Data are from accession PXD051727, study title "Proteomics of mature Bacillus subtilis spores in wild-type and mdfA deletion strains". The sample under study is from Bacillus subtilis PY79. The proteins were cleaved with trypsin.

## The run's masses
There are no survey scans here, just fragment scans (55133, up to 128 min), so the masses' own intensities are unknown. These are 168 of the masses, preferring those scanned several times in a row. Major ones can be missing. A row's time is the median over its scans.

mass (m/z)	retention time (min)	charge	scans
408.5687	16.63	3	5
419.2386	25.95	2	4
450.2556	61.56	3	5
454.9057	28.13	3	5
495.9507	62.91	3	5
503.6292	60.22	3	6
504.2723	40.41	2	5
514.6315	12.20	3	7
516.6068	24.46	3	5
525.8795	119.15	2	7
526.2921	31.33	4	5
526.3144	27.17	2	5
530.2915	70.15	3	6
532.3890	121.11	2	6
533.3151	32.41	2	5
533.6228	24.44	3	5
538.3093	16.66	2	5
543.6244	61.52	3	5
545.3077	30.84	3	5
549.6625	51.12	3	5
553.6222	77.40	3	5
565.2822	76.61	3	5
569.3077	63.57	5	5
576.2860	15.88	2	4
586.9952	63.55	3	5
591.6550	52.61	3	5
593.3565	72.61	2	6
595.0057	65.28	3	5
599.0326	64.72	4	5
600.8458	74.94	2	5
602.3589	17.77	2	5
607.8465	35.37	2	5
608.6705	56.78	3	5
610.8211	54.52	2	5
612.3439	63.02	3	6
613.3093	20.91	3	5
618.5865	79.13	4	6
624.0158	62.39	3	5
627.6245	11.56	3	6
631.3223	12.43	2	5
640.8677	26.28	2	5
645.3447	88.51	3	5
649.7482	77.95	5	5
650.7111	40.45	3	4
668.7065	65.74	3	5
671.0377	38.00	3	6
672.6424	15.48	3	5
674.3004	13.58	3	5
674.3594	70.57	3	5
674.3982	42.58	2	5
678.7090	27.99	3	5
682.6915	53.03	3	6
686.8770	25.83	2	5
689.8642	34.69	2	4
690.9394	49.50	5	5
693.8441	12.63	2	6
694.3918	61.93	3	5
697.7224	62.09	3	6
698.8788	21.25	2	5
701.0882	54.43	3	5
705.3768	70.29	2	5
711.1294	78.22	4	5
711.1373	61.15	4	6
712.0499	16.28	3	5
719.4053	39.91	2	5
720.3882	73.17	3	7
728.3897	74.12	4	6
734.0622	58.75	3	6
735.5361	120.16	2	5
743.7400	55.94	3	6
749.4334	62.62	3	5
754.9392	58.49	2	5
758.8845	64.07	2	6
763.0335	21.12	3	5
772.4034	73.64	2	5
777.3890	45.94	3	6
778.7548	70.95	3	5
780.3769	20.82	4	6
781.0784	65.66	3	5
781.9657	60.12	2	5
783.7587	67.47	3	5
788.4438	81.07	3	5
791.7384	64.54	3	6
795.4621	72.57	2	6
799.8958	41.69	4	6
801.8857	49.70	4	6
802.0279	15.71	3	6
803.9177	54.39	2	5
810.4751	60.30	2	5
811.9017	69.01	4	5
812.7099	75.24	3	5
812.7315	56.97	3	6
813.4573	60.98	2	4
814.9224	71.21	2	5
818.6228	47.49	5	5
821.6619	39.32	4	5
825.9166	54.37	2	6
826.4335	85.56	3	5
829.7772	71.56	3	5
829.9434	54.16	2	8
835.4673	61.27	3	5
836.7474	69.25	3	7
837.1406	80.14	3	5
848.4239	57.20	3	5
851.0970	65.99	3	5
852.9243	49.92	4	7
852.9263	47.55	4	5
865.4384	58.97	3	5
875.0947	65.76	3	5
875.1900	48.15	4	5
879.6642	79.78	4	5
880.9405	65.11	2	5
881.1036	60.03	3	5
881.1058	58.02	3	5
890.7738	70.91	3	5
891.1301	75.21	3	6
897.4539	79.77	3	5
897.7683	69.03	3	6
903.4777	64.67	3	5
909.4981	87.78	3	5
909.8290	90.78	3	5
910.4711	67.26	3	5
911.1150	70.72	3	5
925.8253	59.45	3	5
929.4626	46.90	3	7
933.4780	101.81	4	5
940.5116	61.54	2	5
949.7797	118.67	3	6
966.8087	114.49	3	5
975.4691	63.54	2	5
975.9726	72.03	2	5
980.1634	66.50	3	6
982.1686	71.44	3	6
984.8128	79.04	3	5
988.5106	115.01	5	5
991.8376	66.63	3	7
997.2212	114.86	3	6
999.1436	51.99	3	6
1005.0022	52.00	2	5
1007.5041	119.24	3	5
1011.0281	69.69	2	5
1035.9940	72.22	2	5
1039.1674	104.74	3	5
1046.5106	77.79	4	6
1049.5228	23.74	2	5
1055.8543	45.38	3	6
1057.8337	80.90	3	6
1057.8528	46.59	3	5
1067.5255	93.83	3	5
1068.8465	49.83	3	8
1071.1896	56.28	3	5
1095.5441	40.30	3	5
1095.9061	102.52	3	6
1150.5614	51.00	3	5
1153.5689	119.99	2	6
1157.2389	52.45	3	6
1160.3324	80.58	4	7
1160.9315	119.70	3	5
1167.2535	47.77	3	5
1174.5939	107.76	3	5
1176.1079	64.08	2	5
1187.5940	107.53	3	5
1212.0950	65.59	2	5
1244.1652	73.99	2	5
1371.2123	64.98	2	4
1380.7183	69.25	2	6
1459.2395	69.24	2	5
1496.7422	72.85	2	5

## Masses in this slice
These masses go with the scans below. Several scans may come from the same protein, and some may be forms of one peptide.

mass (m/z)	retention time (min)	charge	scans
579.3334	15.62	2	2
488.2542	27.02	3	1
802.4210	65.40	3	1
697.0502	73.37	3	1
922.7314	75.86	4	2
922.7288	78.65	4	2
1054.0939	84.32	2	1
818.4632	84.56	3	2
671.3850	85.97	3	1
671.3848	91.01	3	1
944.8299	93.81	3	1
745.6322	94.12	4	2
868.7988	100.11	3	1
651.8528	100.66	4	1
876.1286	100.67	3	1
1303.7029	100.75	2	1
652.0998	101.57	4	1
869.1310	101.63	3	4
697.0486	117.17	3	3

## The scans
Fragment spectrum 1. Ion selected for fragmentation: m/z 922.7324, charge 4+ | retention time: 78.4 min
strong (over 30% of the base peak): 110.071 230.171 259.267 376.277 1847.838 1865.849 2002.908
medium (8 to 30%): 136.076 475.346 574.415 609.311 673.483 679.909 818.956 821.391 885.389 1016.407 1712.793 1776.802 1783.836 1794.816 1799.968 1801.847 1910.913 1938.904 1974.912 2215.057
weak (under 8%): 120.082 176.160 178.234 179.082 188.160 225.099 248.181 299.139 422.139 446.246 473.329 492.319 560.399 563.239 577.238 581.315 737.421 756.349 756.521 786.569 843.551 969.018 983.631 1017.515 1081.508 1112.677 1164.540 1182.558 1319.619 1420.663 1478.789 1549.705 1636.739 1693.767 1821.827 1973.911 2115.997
Matched peaks: 110.071 (imm(H)), 136.076 (imm(Y)), 230.171 (whole tag), 376.277 (y1), 446.246 (b2), 475.346 (y2), 574.415 (y3), 581.315 (a3), 609.311 (b3), 673.483 (y4), 756.349 (b4), 786.569 (y5), 821.391 (b5-CH4SO), 885.389 (b5), 1017.515 (b7-CH4SO), 1081.508 (b7), 1164.540 (b8-H2O), 1182.558 (b8), 1319.619 (b9), 1420.663 (b10), 1549.705 (b11), 1636.739 (b12), 1693.767 (b13), 1776.802 (b14-H2O), 1794.816 (b14), 1801.847 (b15-CH4SO), 1847.838 (b15-H2O), 1865.849 (b15), 1938.904 (b16-CH4SO), 1974.912 (a16), 2002.908 (b16), 2115.997 (b17), 2215.057 (b18)
Likeliest peptide: [TMT6plex]-TDYM[Oxidation]EPVTHTESGTAHIVLAEGDNSIVVVK[TMT6plex] picked at isotope +1
Chance of being right: 0.95

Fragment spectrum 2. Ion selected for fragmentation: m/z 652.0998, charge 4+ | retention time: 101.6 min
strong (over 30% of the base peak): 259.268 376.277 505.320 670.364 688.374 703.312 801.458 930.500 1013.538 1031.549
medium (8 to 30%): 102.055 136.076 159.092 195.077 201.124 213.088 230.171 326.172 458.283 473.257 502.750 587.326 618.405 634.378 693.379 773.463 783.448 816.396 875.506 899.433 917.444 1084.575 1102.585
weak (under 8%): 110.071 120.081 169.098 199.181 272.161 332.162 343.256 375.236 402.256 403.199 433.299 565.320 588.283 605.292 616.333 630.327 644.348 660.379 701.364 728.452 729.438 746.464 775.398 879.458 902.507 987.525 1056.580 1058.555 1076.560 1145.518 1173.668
Matched peaks: 102.055 (imm(E)), 136.076 (imm(Y)), 230.171 (whole tag), 332.162 (internal-PAY), 376.277 (y1), 403.199 (internal-PAYA), 473.257 (b3), 505.320 (y2), 588.283 (b4), 618.405 (y3), 630.327 (internal-PAYALN), 703.312 (b5), 728.452 (y4-H2O), 729.438 (y4-NH3), 746.464 (y4), 816.396 (b6), 875.506 (y5), 899.433 (b7-H2O), 917.444 (b7), 1058.555 (y17-NH3++), 1173.668 (y8)
Likeliest peptide: [TMT6plex]-GAN[Deamidated]DDITPAYALNALEQIEK[TMT6plex]
Chance of being right: 0.95

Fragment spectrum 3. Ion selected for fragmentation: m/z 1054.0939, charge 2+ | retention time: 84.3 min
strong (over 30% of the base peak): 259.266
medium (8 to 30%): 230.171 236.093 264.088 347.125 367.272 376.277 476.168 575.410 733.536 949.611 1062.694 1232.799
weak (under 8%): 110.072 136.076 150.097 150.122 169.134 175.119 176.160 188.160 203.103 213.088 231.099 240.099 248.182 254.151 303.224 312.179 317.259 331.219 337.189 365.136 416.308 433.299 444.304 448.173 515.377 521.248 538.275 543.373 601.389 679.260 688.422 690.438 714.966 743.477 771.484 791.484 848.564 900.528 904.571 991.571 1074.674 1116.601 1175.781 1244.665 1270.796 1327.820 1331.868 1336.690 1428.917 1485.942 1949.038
Matched peaks: 110.072 (imm(H)), 175.119 (y1), 230.171 (whole tag), 303.224 (a1), 312.179 (y2), 331.219 (b1), 416.308 (a2), 444.304 (b2), 515.377 (a3), 521.248 (y4-NH3), 538.275 (y4), 543.373 (b3), 771.484 (b5), 900.528 (b6), 991.571 (y8), 1116.601 (b8), 1244.665 (b9), 1336.690 (y11)
Likeliest peptide: [TMT6plex]-TIVLDETDQLVLPEHR
Chance of being right: 0.90

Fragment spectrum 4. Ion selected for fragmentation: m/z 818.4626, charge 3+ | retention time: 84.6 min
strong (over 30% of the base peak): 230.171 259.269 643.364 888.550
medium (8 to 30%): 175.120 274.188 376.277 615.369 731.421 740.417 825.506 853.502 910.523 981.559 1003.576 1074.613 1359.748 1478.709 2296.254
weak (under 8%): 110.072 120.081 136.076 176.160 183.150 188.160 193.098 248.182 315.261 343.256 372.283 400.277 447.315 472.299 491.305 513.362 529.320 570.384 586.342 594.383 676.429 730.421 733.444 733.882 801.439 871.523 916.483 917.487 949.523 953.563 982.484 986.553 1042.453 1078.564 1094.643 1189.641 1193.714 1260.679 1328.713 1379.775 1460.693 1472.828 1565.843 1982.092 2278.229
Matched peaks: 175.120 (y1), 230.171 (whole tag), 274.188 (y2), 315.261 (a1), 343.256 (b1), 472.299 (b2), 529.320 (b3), 586.342 (b4), 615.369 (a5), 643.364 (b5), 740.417 (b6), 825.506 (a7), 853.502 (b7), 871.523 (y6-NH3), 888.550 (y6), 910.523 (b8), 953.563 (a9), 981.559 (b9), 986.553 (y7-NH3), 1003.576 (y7), 1074.613 (y8), 1094.643 (b10), 1189.641 (y9), 1193.714 (b11), 1260.679 (y10), 1359.748 (y11), 1379.775 (b13), 1472.828 (y12), 1565.843 (b15), 1982.092 (y19)
Likeliest peptide: [TMT6plex]-IEGGGPIGAIVADAN[Deamidated]AK[TMT6plex]GEVR
Chance of being right: 0.99

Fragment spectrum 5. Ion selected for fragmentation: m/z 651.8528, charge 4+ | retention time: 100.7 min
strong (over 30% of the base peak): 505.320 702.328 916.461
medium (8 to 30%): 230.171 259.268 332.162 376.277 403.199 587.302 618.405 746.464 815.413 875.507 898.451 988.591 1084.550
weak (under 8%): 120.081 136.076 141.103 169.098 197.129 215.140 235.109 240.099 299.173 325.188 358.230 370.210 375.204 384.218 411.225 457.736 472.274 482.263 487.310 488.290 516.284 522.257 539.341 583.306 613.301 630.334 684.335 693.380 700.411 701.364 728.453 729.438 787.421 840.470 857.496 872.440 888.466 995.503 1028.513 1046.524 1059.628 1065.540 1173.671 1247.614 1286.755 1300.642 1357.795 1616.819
Relative to scan 2, this peptide measures about 0.99 Da lighter. Shared peaks include scan 2's y1, y2, y3, y4, y5 and y8. Moved by the same mass: scan 2's b3 to 472.274, b4 to 587.302, b5 to 702.328, b6 to 815.413, b7 to 916.461.
Matched peaks: 136.076 (imm(Y)), 141.103 (internal-PA-CO), 169.098 (internal-PA), 197.129 (internal-IT-H2O), 215.140 (internal-IT), 230.171 (whole tag), 235.109 (internal-AY), 299.173 (internal-ALN), 332.162 (internal-PAY), 358.230 (b2), 370.210 (internal-ALNA), 376.277 (y1), 403.199 (internal-PAYA), 472.274 (b3), 487.310 (y2-H2O), 488.290 (y2-NH3), 505.320 (y2), 516.284 (internal-PAYAL), 587.302 (b4), 618.405 (y3), 702.328 (b5), 728.453 (y4-H2O), 729.438 (y4-NH3), 746.464 (y4), 787.421 (a6), 815.413 (b6), 857.496 (y5-H2O), 875.507 (y5), 888.466 (a7), 898.451 (b7-H2O), 916.461 (b7), 988.591 (y6), 995.503 (b8-H2O), 1059.628 (y7), 1084.550 (b9), 1173.671 (y8), 1247.614 (b10), 1286.755 (y9), 1300.642 (b11-H2O), 1357.795 (y10), 1616.819 (b14)
Likeliest peptide: [TMT6plex]-GANDDITPAYALNALEQIEK[TMT6plex]
Chance of being right: 0.99

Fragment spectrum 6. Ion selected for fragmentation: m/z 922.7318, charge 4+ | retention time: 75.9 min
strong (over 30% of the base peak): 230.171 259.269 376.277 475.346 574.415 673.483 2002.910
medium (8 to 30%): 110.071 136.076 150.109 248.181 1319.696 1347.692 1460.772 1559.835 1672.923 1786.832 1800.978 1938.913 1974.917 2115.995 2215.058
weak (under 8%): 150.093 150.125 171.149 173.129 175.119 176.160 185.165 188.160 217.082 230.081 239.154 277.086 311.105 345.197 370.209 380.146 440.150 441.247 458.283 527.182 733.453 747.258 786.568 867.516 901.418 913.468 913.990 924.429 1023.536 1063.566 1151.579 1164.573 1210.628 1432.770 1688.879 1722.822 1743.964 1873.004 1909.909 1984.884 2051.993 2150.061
Matched peaks: 110.071 (imm(H)), 136.076 (imm(Y)), 217.082 (internal-ES), 230.171 (whole tag), 277.086 (internal-M[Oxidation]E), 311.105 (internal-YM[Oxidation]), 376.277 (y1), 440.150 (internal-YM[Oxidation]E), 475.346 (y2), 574.415 (y3), 673.483 (y4), 786.568 (y5), 924.429 (b15-H2O++), 1164.573 (b19++), 1938.913 (b16-CH4SO), 1974.917 (a16), 1984.884 (b16-H2O), 2002.910 (b16), 2051.993 (b17-CH4SO), 2115.995 (b17), 2215.058 (b18)
Likeliest peptide: [TMT6plex]-TDYM[Oxidation]EPVTHTESGTAHIVLAEGDNSIVVVK[TMT6plex] picked at isotope +1
Chance of being right: 0.85
Not ruled out: other - 0.15

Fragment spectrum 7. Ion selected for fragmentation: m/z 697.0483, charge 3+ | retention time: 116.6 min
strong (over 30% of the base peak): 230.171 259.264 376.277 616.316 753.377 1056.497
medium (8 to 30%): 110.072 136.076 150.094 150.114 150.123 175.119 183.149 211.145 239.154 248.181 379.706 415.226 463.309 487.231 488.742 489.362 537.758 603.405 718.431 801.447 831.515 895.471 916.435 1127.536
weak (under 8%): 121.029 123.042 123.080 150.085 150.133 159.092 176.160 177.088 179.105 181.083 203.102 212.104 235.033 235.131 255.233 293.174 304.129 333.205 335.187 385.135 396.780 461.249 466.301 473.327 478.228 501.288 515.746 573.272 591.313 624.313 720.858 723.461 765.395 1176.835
Matched peaks: 110.072 (imm(H)), 136.076 (imm(Y)), 230.171 (whole tag), 376.277 (y1), 478.228 (b7-H2O++), 487.231 (b7++), 489.362 (y2), 501.288 (b3), 537.758 (b8++), 573.272 (b9++), 603.405 (y3), 616.316 (b4), 718.431 (y4), 753.377 (b5), 831.515 (y5), 916.435 (b6), 1056.497 (b8-H2O), 1127.536 (b9-H2O)
Likeliest peptide: [TMT6plex]-VGDDHYGTAILN[Deamidated]NLK[TMT6plex]
Chance of being right: 0.90

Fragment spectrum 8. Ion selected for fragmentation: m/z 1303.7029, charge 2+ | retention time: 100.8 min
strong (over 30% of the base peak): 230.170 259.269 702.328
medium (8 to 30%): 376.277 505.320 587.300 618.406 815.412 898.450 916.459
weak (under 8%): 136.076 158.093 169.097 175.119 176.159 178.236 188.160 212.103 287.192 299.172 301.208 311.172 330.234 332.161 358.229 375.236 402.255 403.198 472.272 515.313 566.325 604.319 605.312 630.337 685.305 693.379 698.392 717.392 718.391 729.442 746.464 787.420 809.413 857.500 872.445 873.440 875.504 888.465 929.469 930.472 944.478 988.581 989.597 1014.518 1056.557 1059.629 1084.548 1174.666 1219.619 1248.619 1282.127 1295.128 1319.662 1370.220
Matched peaks: 136.076 (imm(Y)), 169.097 (internal-PA), 230.170 (whole tag), 287.192 (b1), 299.172 (internal-ALN), 330.234 (a2), 332.161 (internal-PAY), 358.229 (b2), 376.277 (y1), 403.198 (internal-PAYA), 472.272 (b3), 505.320 (y2), 587.300 (b4), 618.406 (y3), 685.305 (b5-NH3), 702.328 (b5), 729.442 (y4-NH3), 746.464 (y4), 787.420 (a6), 815.412 (b6), 857.500 (y5-H2O), 875.504 (y5), 888.465 (a7), 898.450 (b7-H2O), 916.459 (b7), 988.581 (y6), 1056.557 (a9), 1059.629 (y7), 1084.548 (b9)
Likeliest peptide: [TMT6plex]-GANDDITPAYALNALEQIEK[TMT6plex] picked at isotope +2
Chance of being right: 0.65
Not ruled out: [TMT6plex]-GANDDITPAYALN[Deamidated]ALEQIEK[TMT6plex] picked at isotope +1 - 0.30

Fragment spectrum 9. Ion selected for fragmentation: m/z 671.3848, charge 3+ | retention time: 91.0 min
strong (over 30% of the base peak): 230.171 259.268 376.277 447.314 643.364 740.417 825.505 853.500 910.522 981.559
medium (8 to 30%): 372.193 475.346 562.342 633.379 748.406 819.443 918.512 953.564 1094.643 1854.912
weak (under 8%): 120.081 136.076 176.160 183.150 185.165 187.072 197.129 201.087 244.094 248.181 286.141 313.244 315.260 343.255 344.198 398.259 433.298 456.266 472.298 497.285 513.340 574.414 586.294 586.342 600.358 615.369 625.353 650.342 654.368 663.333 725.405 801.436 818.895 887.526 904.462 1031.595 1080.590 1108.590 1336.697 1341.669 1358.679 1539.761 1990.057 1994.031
Relative to scan 4, the neutral mass is about 441.23 Da lighter. The peaks in common include scan 4's b2, b4, b5, b6, b7, b8, b9 and b10. Moved by the same mass: scan 4's y6 to 447.314 (y2 here), y7 to 562.342 (y3 here), y8 to 633.379 (y4 here), y9 to 748.406 (y5 here), y10 to 819.443 (y6 here).
Matched peaks: 187.072 (internal-EG), 230.171 (whole tag), 244.094 (internal-EGG), 286.141 (internal-VAD), 315.260 (a1), 343.255 (b1), 376.277 (y1), 447.314 (y2), 472.298 (b2), 562.342 (y3), 586.342 (b4), 615.369 (y4-H2O), 625.353 (b5-H2O), 633.379 (y4), 643.364 (b5), 740.417 (b6), 748.406 (y5), 801.436 (y6-H2O), 819.443 (y6), 825.505 (a7), 853.500 (b7), 910.522 (b8), 918.512 (y7), 953.564 (a9), 981.559 (b9), 1031.595 (y8), 1094.643 (b10)
Likeliest peptide: [TMT6plex]-IEGGGPIGAIVADAN[Deamidated]AK[TMT6plex]
Chance of being right: 0.99

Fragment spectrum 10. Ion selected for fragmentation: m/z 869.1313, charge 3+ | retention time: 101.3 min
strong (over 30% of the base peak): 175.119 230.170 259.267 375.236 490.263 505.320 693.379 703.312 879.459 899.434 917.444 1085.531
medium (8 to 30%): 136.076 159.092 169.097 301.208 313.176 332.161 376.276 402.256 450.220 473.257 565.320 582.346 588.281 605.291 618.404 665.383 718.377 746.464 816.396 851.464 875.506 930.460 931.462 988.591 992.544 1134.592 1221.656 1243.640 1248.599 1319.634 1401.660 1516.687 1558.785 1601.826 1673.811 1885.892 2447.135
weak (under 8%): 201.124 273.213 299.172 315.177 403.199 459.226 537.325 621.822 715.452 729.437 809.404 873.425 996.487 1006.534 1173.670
Same neutral mass as scan 2, at another charge and at about the same time. Recurring here: that scan's b6, b7, y1, y2, y3, y4, y5 and y8.
Matched peaks: 136.076 (imm(Y)), 230.170 (whole tag), 299.172 (internal-ALN), 332.161 (internal-PAY), 376.276 (y1), 403.199 (internal-PAYA), 473.257 (b3), 505.320 (y2), 588.281 (b4), 618.404 (y3), 703.312 (b5), 729.437 (y4-NH3), 746.464 (y4), 816.396 (b6), 875.506 (y5), 899.434 (b7-H2O), 917.444 (b7), 988.591 (y6), 996.487 (b8-H2O), 1085.531 (b9), 1173.670 (y8), 1248.599 (b10), 1319.634 (b11)
Likeliest peptide: [TMT6plex]-GAN[Deamidated]DDITPAYALNALEQIEK[TMT6plex]
Chance of being right: 0.95

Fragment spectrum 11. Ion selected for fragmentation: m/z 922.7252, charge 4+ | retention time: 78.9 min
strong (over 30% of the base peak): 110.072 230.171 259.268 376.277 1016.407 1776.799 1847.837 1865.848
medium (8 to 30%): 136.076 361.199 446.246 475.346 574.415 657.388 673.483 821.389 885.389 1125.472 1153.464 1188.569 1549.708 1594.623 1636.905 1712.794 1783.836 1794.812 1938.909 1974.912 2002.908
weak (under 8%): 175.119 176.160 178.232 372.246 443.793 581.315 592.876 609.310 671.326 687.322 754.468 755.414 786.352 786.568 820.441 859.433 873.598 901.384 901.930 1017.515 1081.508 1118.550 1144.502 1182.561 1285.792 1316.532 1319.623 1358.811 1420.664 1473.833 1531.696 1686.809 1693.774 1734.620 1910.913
Matched peaks: 110.072 (imm(H)), 136.076 (imm(Y)), 230.171 (whole tag), 376.277 (y1), 446.246 (b2), 475.346 (y2), 574.415 (y3), 581.315 (a3), 609.310 (b3), 673.483 (y4), 786.568 (y5), 821.389 (b5-CH4SO), 873.598 (y6), 885.389 (b5), 1017.515 (b7-CH4SO), 1081.508 (b7), 1182.561 (b8), 1319.623 (b9), 1420.664 (b10), 1473.833 (y12), 1531.696 (b11-H2O), 1549.708 (b11), 1693.774 (b13), 1776.799 (b14-H2O), 1794.812 (b14), 1847.837 (b15-H2O), 1865.848 (b15), 1938.909 (b16-CH4SO), 1974.912 (a16), 2002.908 (b16)
Likeliest peptide: [TMT6plex]-TDYM[Oxidation]EPVTHTESGTAHIVLAEGDN[Deamidated]SIVVVK[TMT6plex]
Chance of being right: 0.80
Not ruled out: [TMT6plex]-TDYM[Oxidation]EPVTHTESGTAHIVLAEGDNSIVVVK[TMT6plex] picked at isotope +1 - 0.10

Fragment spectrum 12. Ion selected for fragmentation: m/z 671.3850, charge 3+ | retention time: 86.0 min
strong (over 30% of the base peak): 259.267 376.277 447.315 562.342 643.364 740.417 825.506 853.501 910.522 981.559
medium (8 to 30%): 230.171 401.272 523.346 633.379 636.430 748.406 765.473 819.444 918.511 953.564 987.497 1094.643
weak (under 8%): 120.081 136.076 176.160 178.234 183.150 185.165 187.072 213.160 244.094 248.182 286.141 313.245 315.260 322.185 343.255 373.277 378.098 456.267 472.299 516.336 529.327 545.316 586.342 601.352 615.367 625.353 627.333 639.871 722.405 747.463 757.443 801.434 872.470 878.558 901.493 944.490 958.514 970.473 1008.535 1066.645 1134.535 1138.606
The same precursor as scan 9, but 5 min earlier. The peaks in common include that scan's b10, y1, y2, y3, y4, y5, y6 and y7.
Matched peaks: 185.165 (internal-IV-CO), 187.072 (internal-EG), 213.160 (internal-IV), 230.171 (whole tag), 244.094 (internal-EGG), 286.141 (internal-VAD), 315.260 (a1), 343.255 (b1), 376.277 (y1), 447.315 (y2), 472.299 (b2), 545.316 (y3-NH3), 562.342 (y3), 586.342 (b4), 615.367 (y4-H2O), 625.353 (b5-H2O), 633.379 (y4), 643.364 (b5), 722.405 (b6-H2O), 740.417 (b6), 748.406 (y5), 801.434 (y6-H2O), 819.444 (y6), 825.506 (a7), 853.501 (b7), 901.493 (y7-NH3), 910.522 (b8), 918.511 (y7), 953.564 (a9), 981.559 (b9), 1066.645 (a10), 1094.643 (b10)
Likeliest peptide: [TMT6plex]-IEGGGPIGAIVADAN[Deamidated]AK[TMT6plex]
Chance of being right: 0.99

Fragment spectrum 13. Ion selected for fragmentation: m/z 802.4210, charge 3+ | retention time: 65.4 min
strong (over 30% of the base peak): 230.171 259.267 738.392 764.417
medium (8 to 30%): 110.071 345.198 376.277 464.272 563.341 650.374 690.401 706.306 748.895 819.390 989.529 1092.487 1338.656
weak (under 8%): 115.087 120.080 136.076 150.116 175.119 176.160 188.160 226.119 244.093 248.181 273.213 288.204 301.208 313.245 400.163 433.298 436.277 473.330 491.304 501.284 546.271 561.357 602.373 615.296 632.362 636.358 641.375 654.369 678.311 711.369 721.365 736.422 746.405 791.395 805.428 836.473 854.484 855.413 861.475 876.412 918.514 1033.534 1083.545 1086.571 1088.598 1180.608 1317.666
Matched peaks: 110.071 (imm(H)), 120.080 (imm(F)), 136.076 (imm(Y)), 230.171 (whole tag), 273.213 (a1), 301.208 (b1), 376.277 (y1), 400.163 (internal-HFD), 433.298 (y2), 436.277 (a2), 464.272 (b2), 561.357 (y3), 563.341 (b3), 632.362 (b4-H2O), 650.374 (b4), 690.401 (y4), 736.422 (a5), 746.405 (b5-H2O), 764.417 (b5), 805.428 (y5), 861.475 (b6), 918.514 (y6), 989.529 (b7), 1033.534 (y7), 1088.598 (b8), 1180.608 (y8), 1317.666 (y9)
Likeliest peptide: [TMT6plex]-AYVSNPQVHFDLN[Deamidated]EQGK[TMT6plex]
Chance of being right: 0.99

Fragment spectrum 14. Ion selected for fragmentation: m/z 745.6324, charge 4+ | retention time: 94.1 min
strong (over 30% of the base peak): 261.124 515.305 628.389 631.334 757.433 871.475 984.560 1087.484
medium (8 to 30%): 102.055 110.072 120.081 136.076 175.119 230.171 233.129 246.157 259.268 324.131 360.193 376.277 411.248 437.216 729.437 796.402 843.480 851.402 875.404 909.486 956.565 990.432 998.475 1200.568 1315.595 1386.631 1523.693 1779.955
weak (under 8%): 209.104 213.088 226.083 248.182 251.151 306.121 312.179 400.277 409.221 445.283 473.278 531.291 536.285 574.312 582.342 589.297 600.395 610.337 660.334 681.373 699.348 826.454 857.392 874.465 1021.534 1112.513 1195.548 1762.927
Matched peaks: 102.055 (imm(E)), 110.072 (imm(H)), 136.076 (imm(Y)), 175.119 (y1), 209.104 (internal-HA), 213.088 (internal-PD), 230.171 (whole tag), 233.129 (internal-PY-CO), 251.151 (internal-IH), 261.124 (internal-PY), 312.179 (y2), 324.131 (internal-HAD), 360.193 (internal-PYV), 400.277 (b2), 411.248 (y3), 437.216 (internal-IHAD), 473.278 (internal-LPYV), 515.305 (b3), 574.312 (y4), 600.395 (a4), 610.337 (internal-PYVIH), 628.389 (b4), 631.334 (y5), 681.373 (internal-PYVIHA), 729.437 (a5), 757.433 (b5), 843.480 (a6), 857.392 (y7-H2O), 871.475 (b6), 875.404 (y7), 956.565 (a7), 984.560 (b7), 990.432 (y8), 1087.484 (y9), 1200.568 (y10), 1315.595 (y11), 1386.631 (y12), 1523.693 (y13), 1762.927 (b14-NH3), 1779.955 (b14)
Likeliest peptide: [TMT6plex]-GLDIENLPYVIHADIPDEDGYVHR
Chance of being right: 0.99
Likely interfering peptide: [TMT6plex]-FTEEDFNTFTIEGLDAR (3+, m/z 745.37): 246.157 (y2), 531.291 (y5), 660.334 (y6), 851.402 (b5), 874.465 (y8), 998.475 (b6), 1021.534 (y9), 1112.513 (b7)

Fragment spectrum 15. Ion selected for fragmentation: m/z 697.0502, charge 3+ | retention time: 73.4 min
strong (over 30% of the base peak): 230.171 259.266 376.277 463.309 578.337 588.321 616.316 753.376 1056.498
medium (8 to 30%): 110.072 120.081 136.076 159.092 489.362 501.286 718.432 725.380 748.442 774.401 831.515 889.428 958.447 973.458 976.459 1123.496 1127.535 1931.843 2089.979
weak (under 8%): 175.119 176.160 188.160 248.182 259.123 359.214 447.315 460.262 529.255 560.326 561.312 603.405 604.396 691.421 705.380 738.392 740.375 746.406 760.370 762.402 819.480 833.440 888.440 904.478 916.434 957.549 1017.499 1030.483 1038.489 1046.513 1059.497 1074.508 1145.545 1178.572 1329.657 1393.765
The same precursor as scan 7, but 43 min earlier. The peaks in common include scan 7's b4, b5, b6, y1, y2, y3, y4 and y5.
Matched peaks: 110.072 (imm(H)), 136.076 (imm(Y)), 230.171 (whole tag), 376.277 (y1), 489.362 (y2), 501.286 (b3), 588.321 (a4), 603.405 (y3), 616.316 (b4), 718.432 (y4), 725.380 (a5), 753.376 (b5), 831.515 (y5), 888.440 (a6), 916.434 (b6), 973.458 (b7), 1046.513 (a8), 1056.498 (b8-H2O), 1074.508 (b8), 1127.535 (b9-H2O), 1145.545 (b9)
Likeliest peptide: [TMT6plex]-VGDDHYGTAILN[Deamidated]NLK[TMT6plex]
Chance of being right: 0.75
Not ruled out: [TMT6plex]-VGDDHYGTAILNN[Deamidated]LK[TMT6plex] - 0.25

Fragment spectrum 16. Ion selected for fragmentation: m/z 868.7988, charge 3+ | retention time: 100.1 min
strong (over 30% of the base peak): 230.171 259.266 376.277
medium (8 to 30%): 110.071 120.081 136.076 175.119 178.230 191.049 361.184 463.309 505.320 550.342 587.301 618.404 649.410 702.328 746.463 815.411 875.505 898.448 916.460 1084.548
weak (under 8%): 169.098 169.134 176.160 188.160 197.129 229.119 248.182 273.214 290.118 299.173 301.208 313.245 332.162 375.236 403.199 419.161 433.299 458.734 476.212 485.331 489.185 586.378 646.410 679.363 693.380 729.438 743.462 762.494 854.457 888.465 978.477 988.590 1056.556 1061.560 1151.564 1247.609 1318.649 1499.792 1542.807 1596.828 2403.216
The same neutral mass as scan 5, at another charge. Recurring here: that scan's b9, b10, y1, y2, y3, y4, y5 and y6.
Matched peaks: 136.076 (imm(Y)), 230.171 (whole tag), 299.173 (internal-ALN), 332.162 (internal-PAY), 376.277 (y1), 403.199 (internal-PAYA), 505.320 (y2), 587.301 (b4), 618.404 (y3), 702.328 (b5), 729.438 (y4-NH3), 746.463 (y4), 815.411 (b6), 875.505 (y5), 888.465 (a7), 898.448 (b7-H2O), 916.460 (b7), 988.590 (y6), 1056.556 (a9), 1084.548 (b9), 1247.609 (b10), 1318.649 (b11)
Likeliest peptide: [TMT6plex]-GANDDITPAYALNALEQIEK[TMT6plex]
Chance of being right: 0.98

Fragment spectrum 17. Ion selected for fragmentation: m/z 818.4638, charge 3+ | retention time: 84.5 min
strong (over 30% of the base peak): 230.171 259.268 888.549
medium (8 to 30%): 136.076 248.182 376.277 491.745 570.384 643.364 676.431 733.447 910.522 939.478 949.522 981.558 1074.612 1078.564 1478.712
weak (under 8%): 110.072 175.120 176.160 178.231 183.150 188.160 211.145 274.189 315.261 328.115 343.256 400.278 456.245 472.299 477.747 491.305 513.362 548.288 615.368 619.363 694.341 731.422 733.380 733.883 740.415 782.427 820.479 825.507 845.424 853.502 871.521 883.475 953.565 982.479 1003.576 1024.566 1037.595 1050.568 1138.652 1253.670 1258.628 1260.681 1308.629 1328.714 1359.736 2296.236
The same precursor as scan 4 and at about the same time. Shared peaks include that scan's b9, y1, y2, y6, y7, y8, y10 and y11.
Matched peaks: 175.120 (y1), 230.171 (whole tag), 274.189 (y2), 315.261 (a1), 343.256 (b1), 472.299 (b2), 615.368 (a5), 643.364 (b5), 740.415 (b6), 825.507 (a7), 853.502 (b7), 871.521 (y6-NH3), 888.549 (y6), 910.522 (b8), 953.565 (a9), 981.558 (b9), 1003.576 (y7), 1074.612 (y8), 1260.681 (y10), 1359.736 (y11)
Likeliest peptide: [TMT6plex]-IEGGGPIGAIVADAN[Deamidated]AK[TMT6plex]GEVR
Chance of being right: 0.99

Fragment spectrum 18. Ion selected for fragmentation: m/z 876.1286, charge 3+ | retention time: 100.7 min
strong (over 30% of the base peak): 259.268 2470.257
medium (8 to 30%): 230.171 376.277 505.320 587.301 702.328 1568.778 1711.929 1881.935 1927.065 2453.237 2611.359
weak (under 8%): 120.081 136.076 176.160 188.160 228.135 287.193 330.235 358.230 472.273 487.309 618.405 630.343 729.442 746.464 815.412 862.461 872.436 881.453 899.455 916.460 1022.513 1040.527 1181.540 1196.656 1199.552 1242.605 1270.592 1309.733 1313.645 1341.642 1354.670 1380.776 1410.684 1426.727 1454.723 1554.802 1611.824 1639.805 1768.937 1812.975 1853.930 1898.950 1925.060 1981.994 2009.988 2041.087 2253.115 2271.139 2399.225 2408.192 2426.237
Against scan 5, this peptide measures about 21.98 Da heavier. Recurring here: scan 5's b4, b5, b6, b7, y1, y2, y3 and y4.
Matched peaks: 136.076 (imm(Y)), 230.171 (whole tag), 287.193 (b1), 330.235 (a2), 358.230 (b2), 376.277 (y1), 472.273 (b3), 487.309 (y2-H2O), 505.320 (y2), 587.301 (b4), 618.405 (y3), 702.328 (b5), 729.442 (y4-NH3), 746.464 (y4), 815.412 (b6), 916.460 (b7), 1925.060 (y15)
Likeliest peptide: [TMT6plex]-GANDDITPAYALNALEQIEK[TMT6plex] and a sodium ion in place of a proton (+21.982 Da), position not fixed by the fragments
Chance of being right: 0.90

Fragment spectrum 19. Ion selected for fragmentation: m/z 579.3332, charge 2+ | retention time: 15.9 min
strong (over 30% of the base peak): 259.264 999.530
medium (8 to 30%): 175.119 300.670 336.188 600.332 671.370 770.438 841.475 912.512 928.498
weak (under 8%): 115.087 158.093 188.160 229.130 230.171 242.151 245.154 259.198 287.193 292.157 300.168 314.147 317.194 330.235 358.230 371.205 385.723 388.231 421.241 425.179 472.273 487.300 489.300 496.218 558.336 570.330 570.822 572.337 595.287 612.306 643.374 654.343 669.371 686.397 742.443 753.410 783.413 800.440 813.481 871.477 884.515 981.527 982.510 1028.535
Matched peaks: 158.093 (y1-NH3), 175.119 (y1), 229.130 (y2-NH3), 230.171 (whole tag), 242.151 (internal-AVA), 259.198 (a1), 287.193 (b1), 300.168 (y3-NH3), 314.147 (internal-ANQ), 317.194 (y3), 330.235 (a2), 358.230 (b2), 371.205 (y4-NH3), 388.231 (y4), 472.273 (b3), 487.300 (y5), 558.336 (y6), 570.330 (prec-H2O++), 570.822 (prec-NH3++), 572.337 (a4), 600.332 (b4), 643.374 (a5), 654.343 (b5-NH3), 669.371 (y7-NH3), 671.370 (b5), 686.397 (y7), 742.443 (a6), 753.410 (b6-NH3), 770.438 (b6), 783.413 (y8-NH3), 800.440 (y8), 813.481 (a7), 841.475 (b7), 871.477 (y9), 884.515 (a8), 912.512 (b8)
Likeliest peptide: [TMT6plex]-GANQAVAAAR
Chance of being right: 0.99

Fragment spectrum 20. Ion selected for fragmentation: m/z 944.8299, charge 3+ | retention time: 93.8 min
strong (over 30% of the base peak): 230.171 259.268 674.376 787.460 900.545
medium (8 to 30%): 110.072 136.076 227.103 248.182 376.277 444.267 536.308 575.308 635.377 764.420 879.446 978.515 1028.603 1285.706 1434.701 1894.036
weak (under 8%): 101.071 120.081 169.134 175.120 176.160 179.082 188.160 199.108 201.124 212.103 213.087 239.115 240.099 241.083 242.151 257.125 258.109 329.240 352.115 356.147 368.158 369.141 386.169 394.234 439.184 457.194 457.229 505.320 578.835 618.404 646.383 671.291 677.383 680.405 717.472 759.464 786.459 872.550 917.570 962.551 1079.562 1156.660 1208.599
Matched peaks: 101.071 (imm(Q)), 199.108 (internal-PE-CO), 201.124 (internal-TV), 227.103 (internal-PE), 230.171 (whole tag), 240.099 (internal-QE-H2O), 242.151 (internal-IQ), 257.125 (internal-QQ), 258.109 (internal-QE), 329.240 (b1), 356.147 (internal-PEE), 368.158 (internal-QQE-H2O), 376.277 (y1), 386.169 (internal-QQE), 444.267 (b2), 457.194 (internal-PEET), 536.308 (y2), 575.308 (b3), 635.377 (y3), 646.383 (a4), 671.291 (internal-PEETVD), 674.376 (b4), 759.464 (a5), 764.420 (y4), 787.460 (b5), 872.550 (a6), 879.446 (y5), 900.545 (b6), 978.515 (y6), 1028.603 (b7), 1079.562 (y7), 1156.660 (b8), 1208.599 (y8), 1285.706 (b9), 1434.701 (y10)
Likeliest peptide: [TMT6plex]-VDMVLIQQEIPEETVDEVC[Carbamidomethyl]K[TMT6plex]
Chance of being right: 0.99

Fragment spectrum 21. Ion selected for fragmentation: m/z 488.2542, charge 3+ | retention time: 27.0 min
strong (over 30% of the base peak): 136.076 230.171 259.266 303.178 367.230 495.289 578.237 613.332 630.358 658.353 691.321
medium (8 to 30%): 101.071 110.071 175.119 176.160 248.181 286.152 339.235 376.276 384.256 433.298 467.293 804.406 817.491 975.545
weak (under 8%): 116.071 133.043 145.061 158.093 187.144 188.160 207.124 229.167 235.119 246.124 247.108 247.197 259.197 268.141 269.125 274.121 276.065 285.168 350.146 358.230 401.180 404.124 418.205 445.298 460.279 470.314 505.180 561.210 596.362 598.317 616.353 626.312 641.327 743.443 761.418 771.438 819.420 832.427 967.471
Matched peaks: 101.071 (imm(Q)), 110.071 (imm(H)), 133.043 (imm(C(cam))), 136.076 (imm(Y)), 158.093 (y1-NH3), 175.119 (y1), 230.171 (whole tag), 274.121 (internal-IC[Carbamidomethyl]), 276.065 (internal-C[Carbamidomethyl]D), 285.168 (y2-H2O), 286.152 (y2-NH3), 303.178 (y2), 339.235 (a1), 367.230 (b1), 401.180 (y3-NH3), 404.124 (internal-C[Carbamidomethyl]DQ), 418.205 (y3), 467.293 (a2), 495.289 (b2), 561.210 (y4-NH3), 578.237 (y4), 630.358 (a3), 641.327 (b3-NH3), 658.353 (b3), 691.321 (y5), 743.443 (a4), 771.438 (b4), 804.406 (y6), 967.471 (y7)
Likeliest peptide: [TMT6plex]-HQYLIC[Carbamidomethyl]DQR picked at isotope +1
Chance of being right: 0.99

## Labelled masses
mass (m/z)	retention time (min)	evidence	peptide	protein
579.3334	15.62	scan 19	[TMT6plex]-GANQAVAAAR	rbsK
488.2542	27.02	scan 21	[TMT6plex]-HQYLIC[Carbamidomethyl]DQR picked at isotope +1	yfmL
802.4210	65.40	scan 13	[TMT6plex]-AYVSNPQVHFDLN[Deamidated]EQGK[TMT6plex]	hslO
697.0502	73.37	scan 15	[TMT6plex]-VGDDHYGTAILN[Deamidated]NLK[TMT6plex] (site uncertain)	rbsK
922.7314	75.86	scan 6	[TMT6plex]-TDYM[Oxidation]EPVTHTESGTAHIVLAEGDNSIVVVK[TMT6plex] picked at isotope +1	rbsK
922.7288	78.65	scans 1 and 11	[TMT6plex]-TDYM[Oxidation]EPVTHTESGTAHIVLAEGDNSIVVVK[TMT6plex] picked at isotope +1	rbsK
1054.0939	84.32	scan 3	[TMT6plex]-TIVLDETDQLVLPEHR	yfmL
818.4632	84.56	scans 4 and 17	[TMT6plex]-IEGGGPIGAIVADAN[Deamidated]AK[TMT6plex]GEVR	hslO
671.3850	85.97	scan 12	[TMT6plex]-IEGGGPIGAIVADAN[Deamidated]AK[TMT6plex]	hslO
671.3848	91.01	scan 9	[TMT6plex]-IEGGGPIGAIVADAN[Deamidated]AK[TMT6plex]	hslO
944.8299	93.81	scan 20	[TMT6plex]-VDMVLIQQEIPEETVDEVC[Carbamidomethyl]K[TMT6plex]	rbsK
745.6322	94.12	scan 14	[TMT6plex]-GLDIENLPYVIHADIPDEDGYVHR	yfmL
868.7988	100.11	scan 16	[TMT6plex]-GANDDITPAYALNALEQIEK[TMT6plex]	rbsK
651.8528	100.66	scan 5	[TMT6plex]-GANDDITPAYALNALEQIEK[TMT6plex]	rbsK
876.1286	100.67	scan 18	[TMT6plex]-GANDDITPAYALNALEQIEK[TMT6plex] with a sodium ion in place of a proton (+21.982 Da) (unlocalised)	rbsK
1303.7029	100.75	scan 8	[TMT6plex]-GANDDITPAYALNALEQIEK[TMT6plex] picked at isotope +2 (uncertain)	rbsK
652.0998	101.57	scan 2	[TMT6plex]-GAN[Deamidated]DDITPAYALNALEQIEK[TMT6plex]	rbsK
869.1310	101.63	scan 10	[TMT6plex]-GAN[Deamidated]DDITPAYALNALEQIEK[TMT6plex]	rbsK
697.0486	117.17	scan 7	[TMT6plex]-VGDDHYGTAILN[Deamidated]NLK[TMT6plex]	rbsK

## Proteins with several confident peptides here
- Scans 1, 2, 5, 6, 7, 8, 10, 11, 15, 16, 18, 19 and 20: 5 peptides of Ribokinase (rbsK, P36945). These scans cover residues 41-50, 61-75 and 81-150 of its 293 residues.
- Scans 3, 14 and 21: 3 peptides of Probable ATP-dependent RNA helicase YfmL (yfmL, O34750). These scans cover residues 149-164, 219-227 and 304-327 of its 376 residues.
- Scans 4, 9, 12, 13 and 17: 3 peptides of 33 kDa chaperonin (hslO, P37565). These scans cover residues 66-103 of its 291 residues.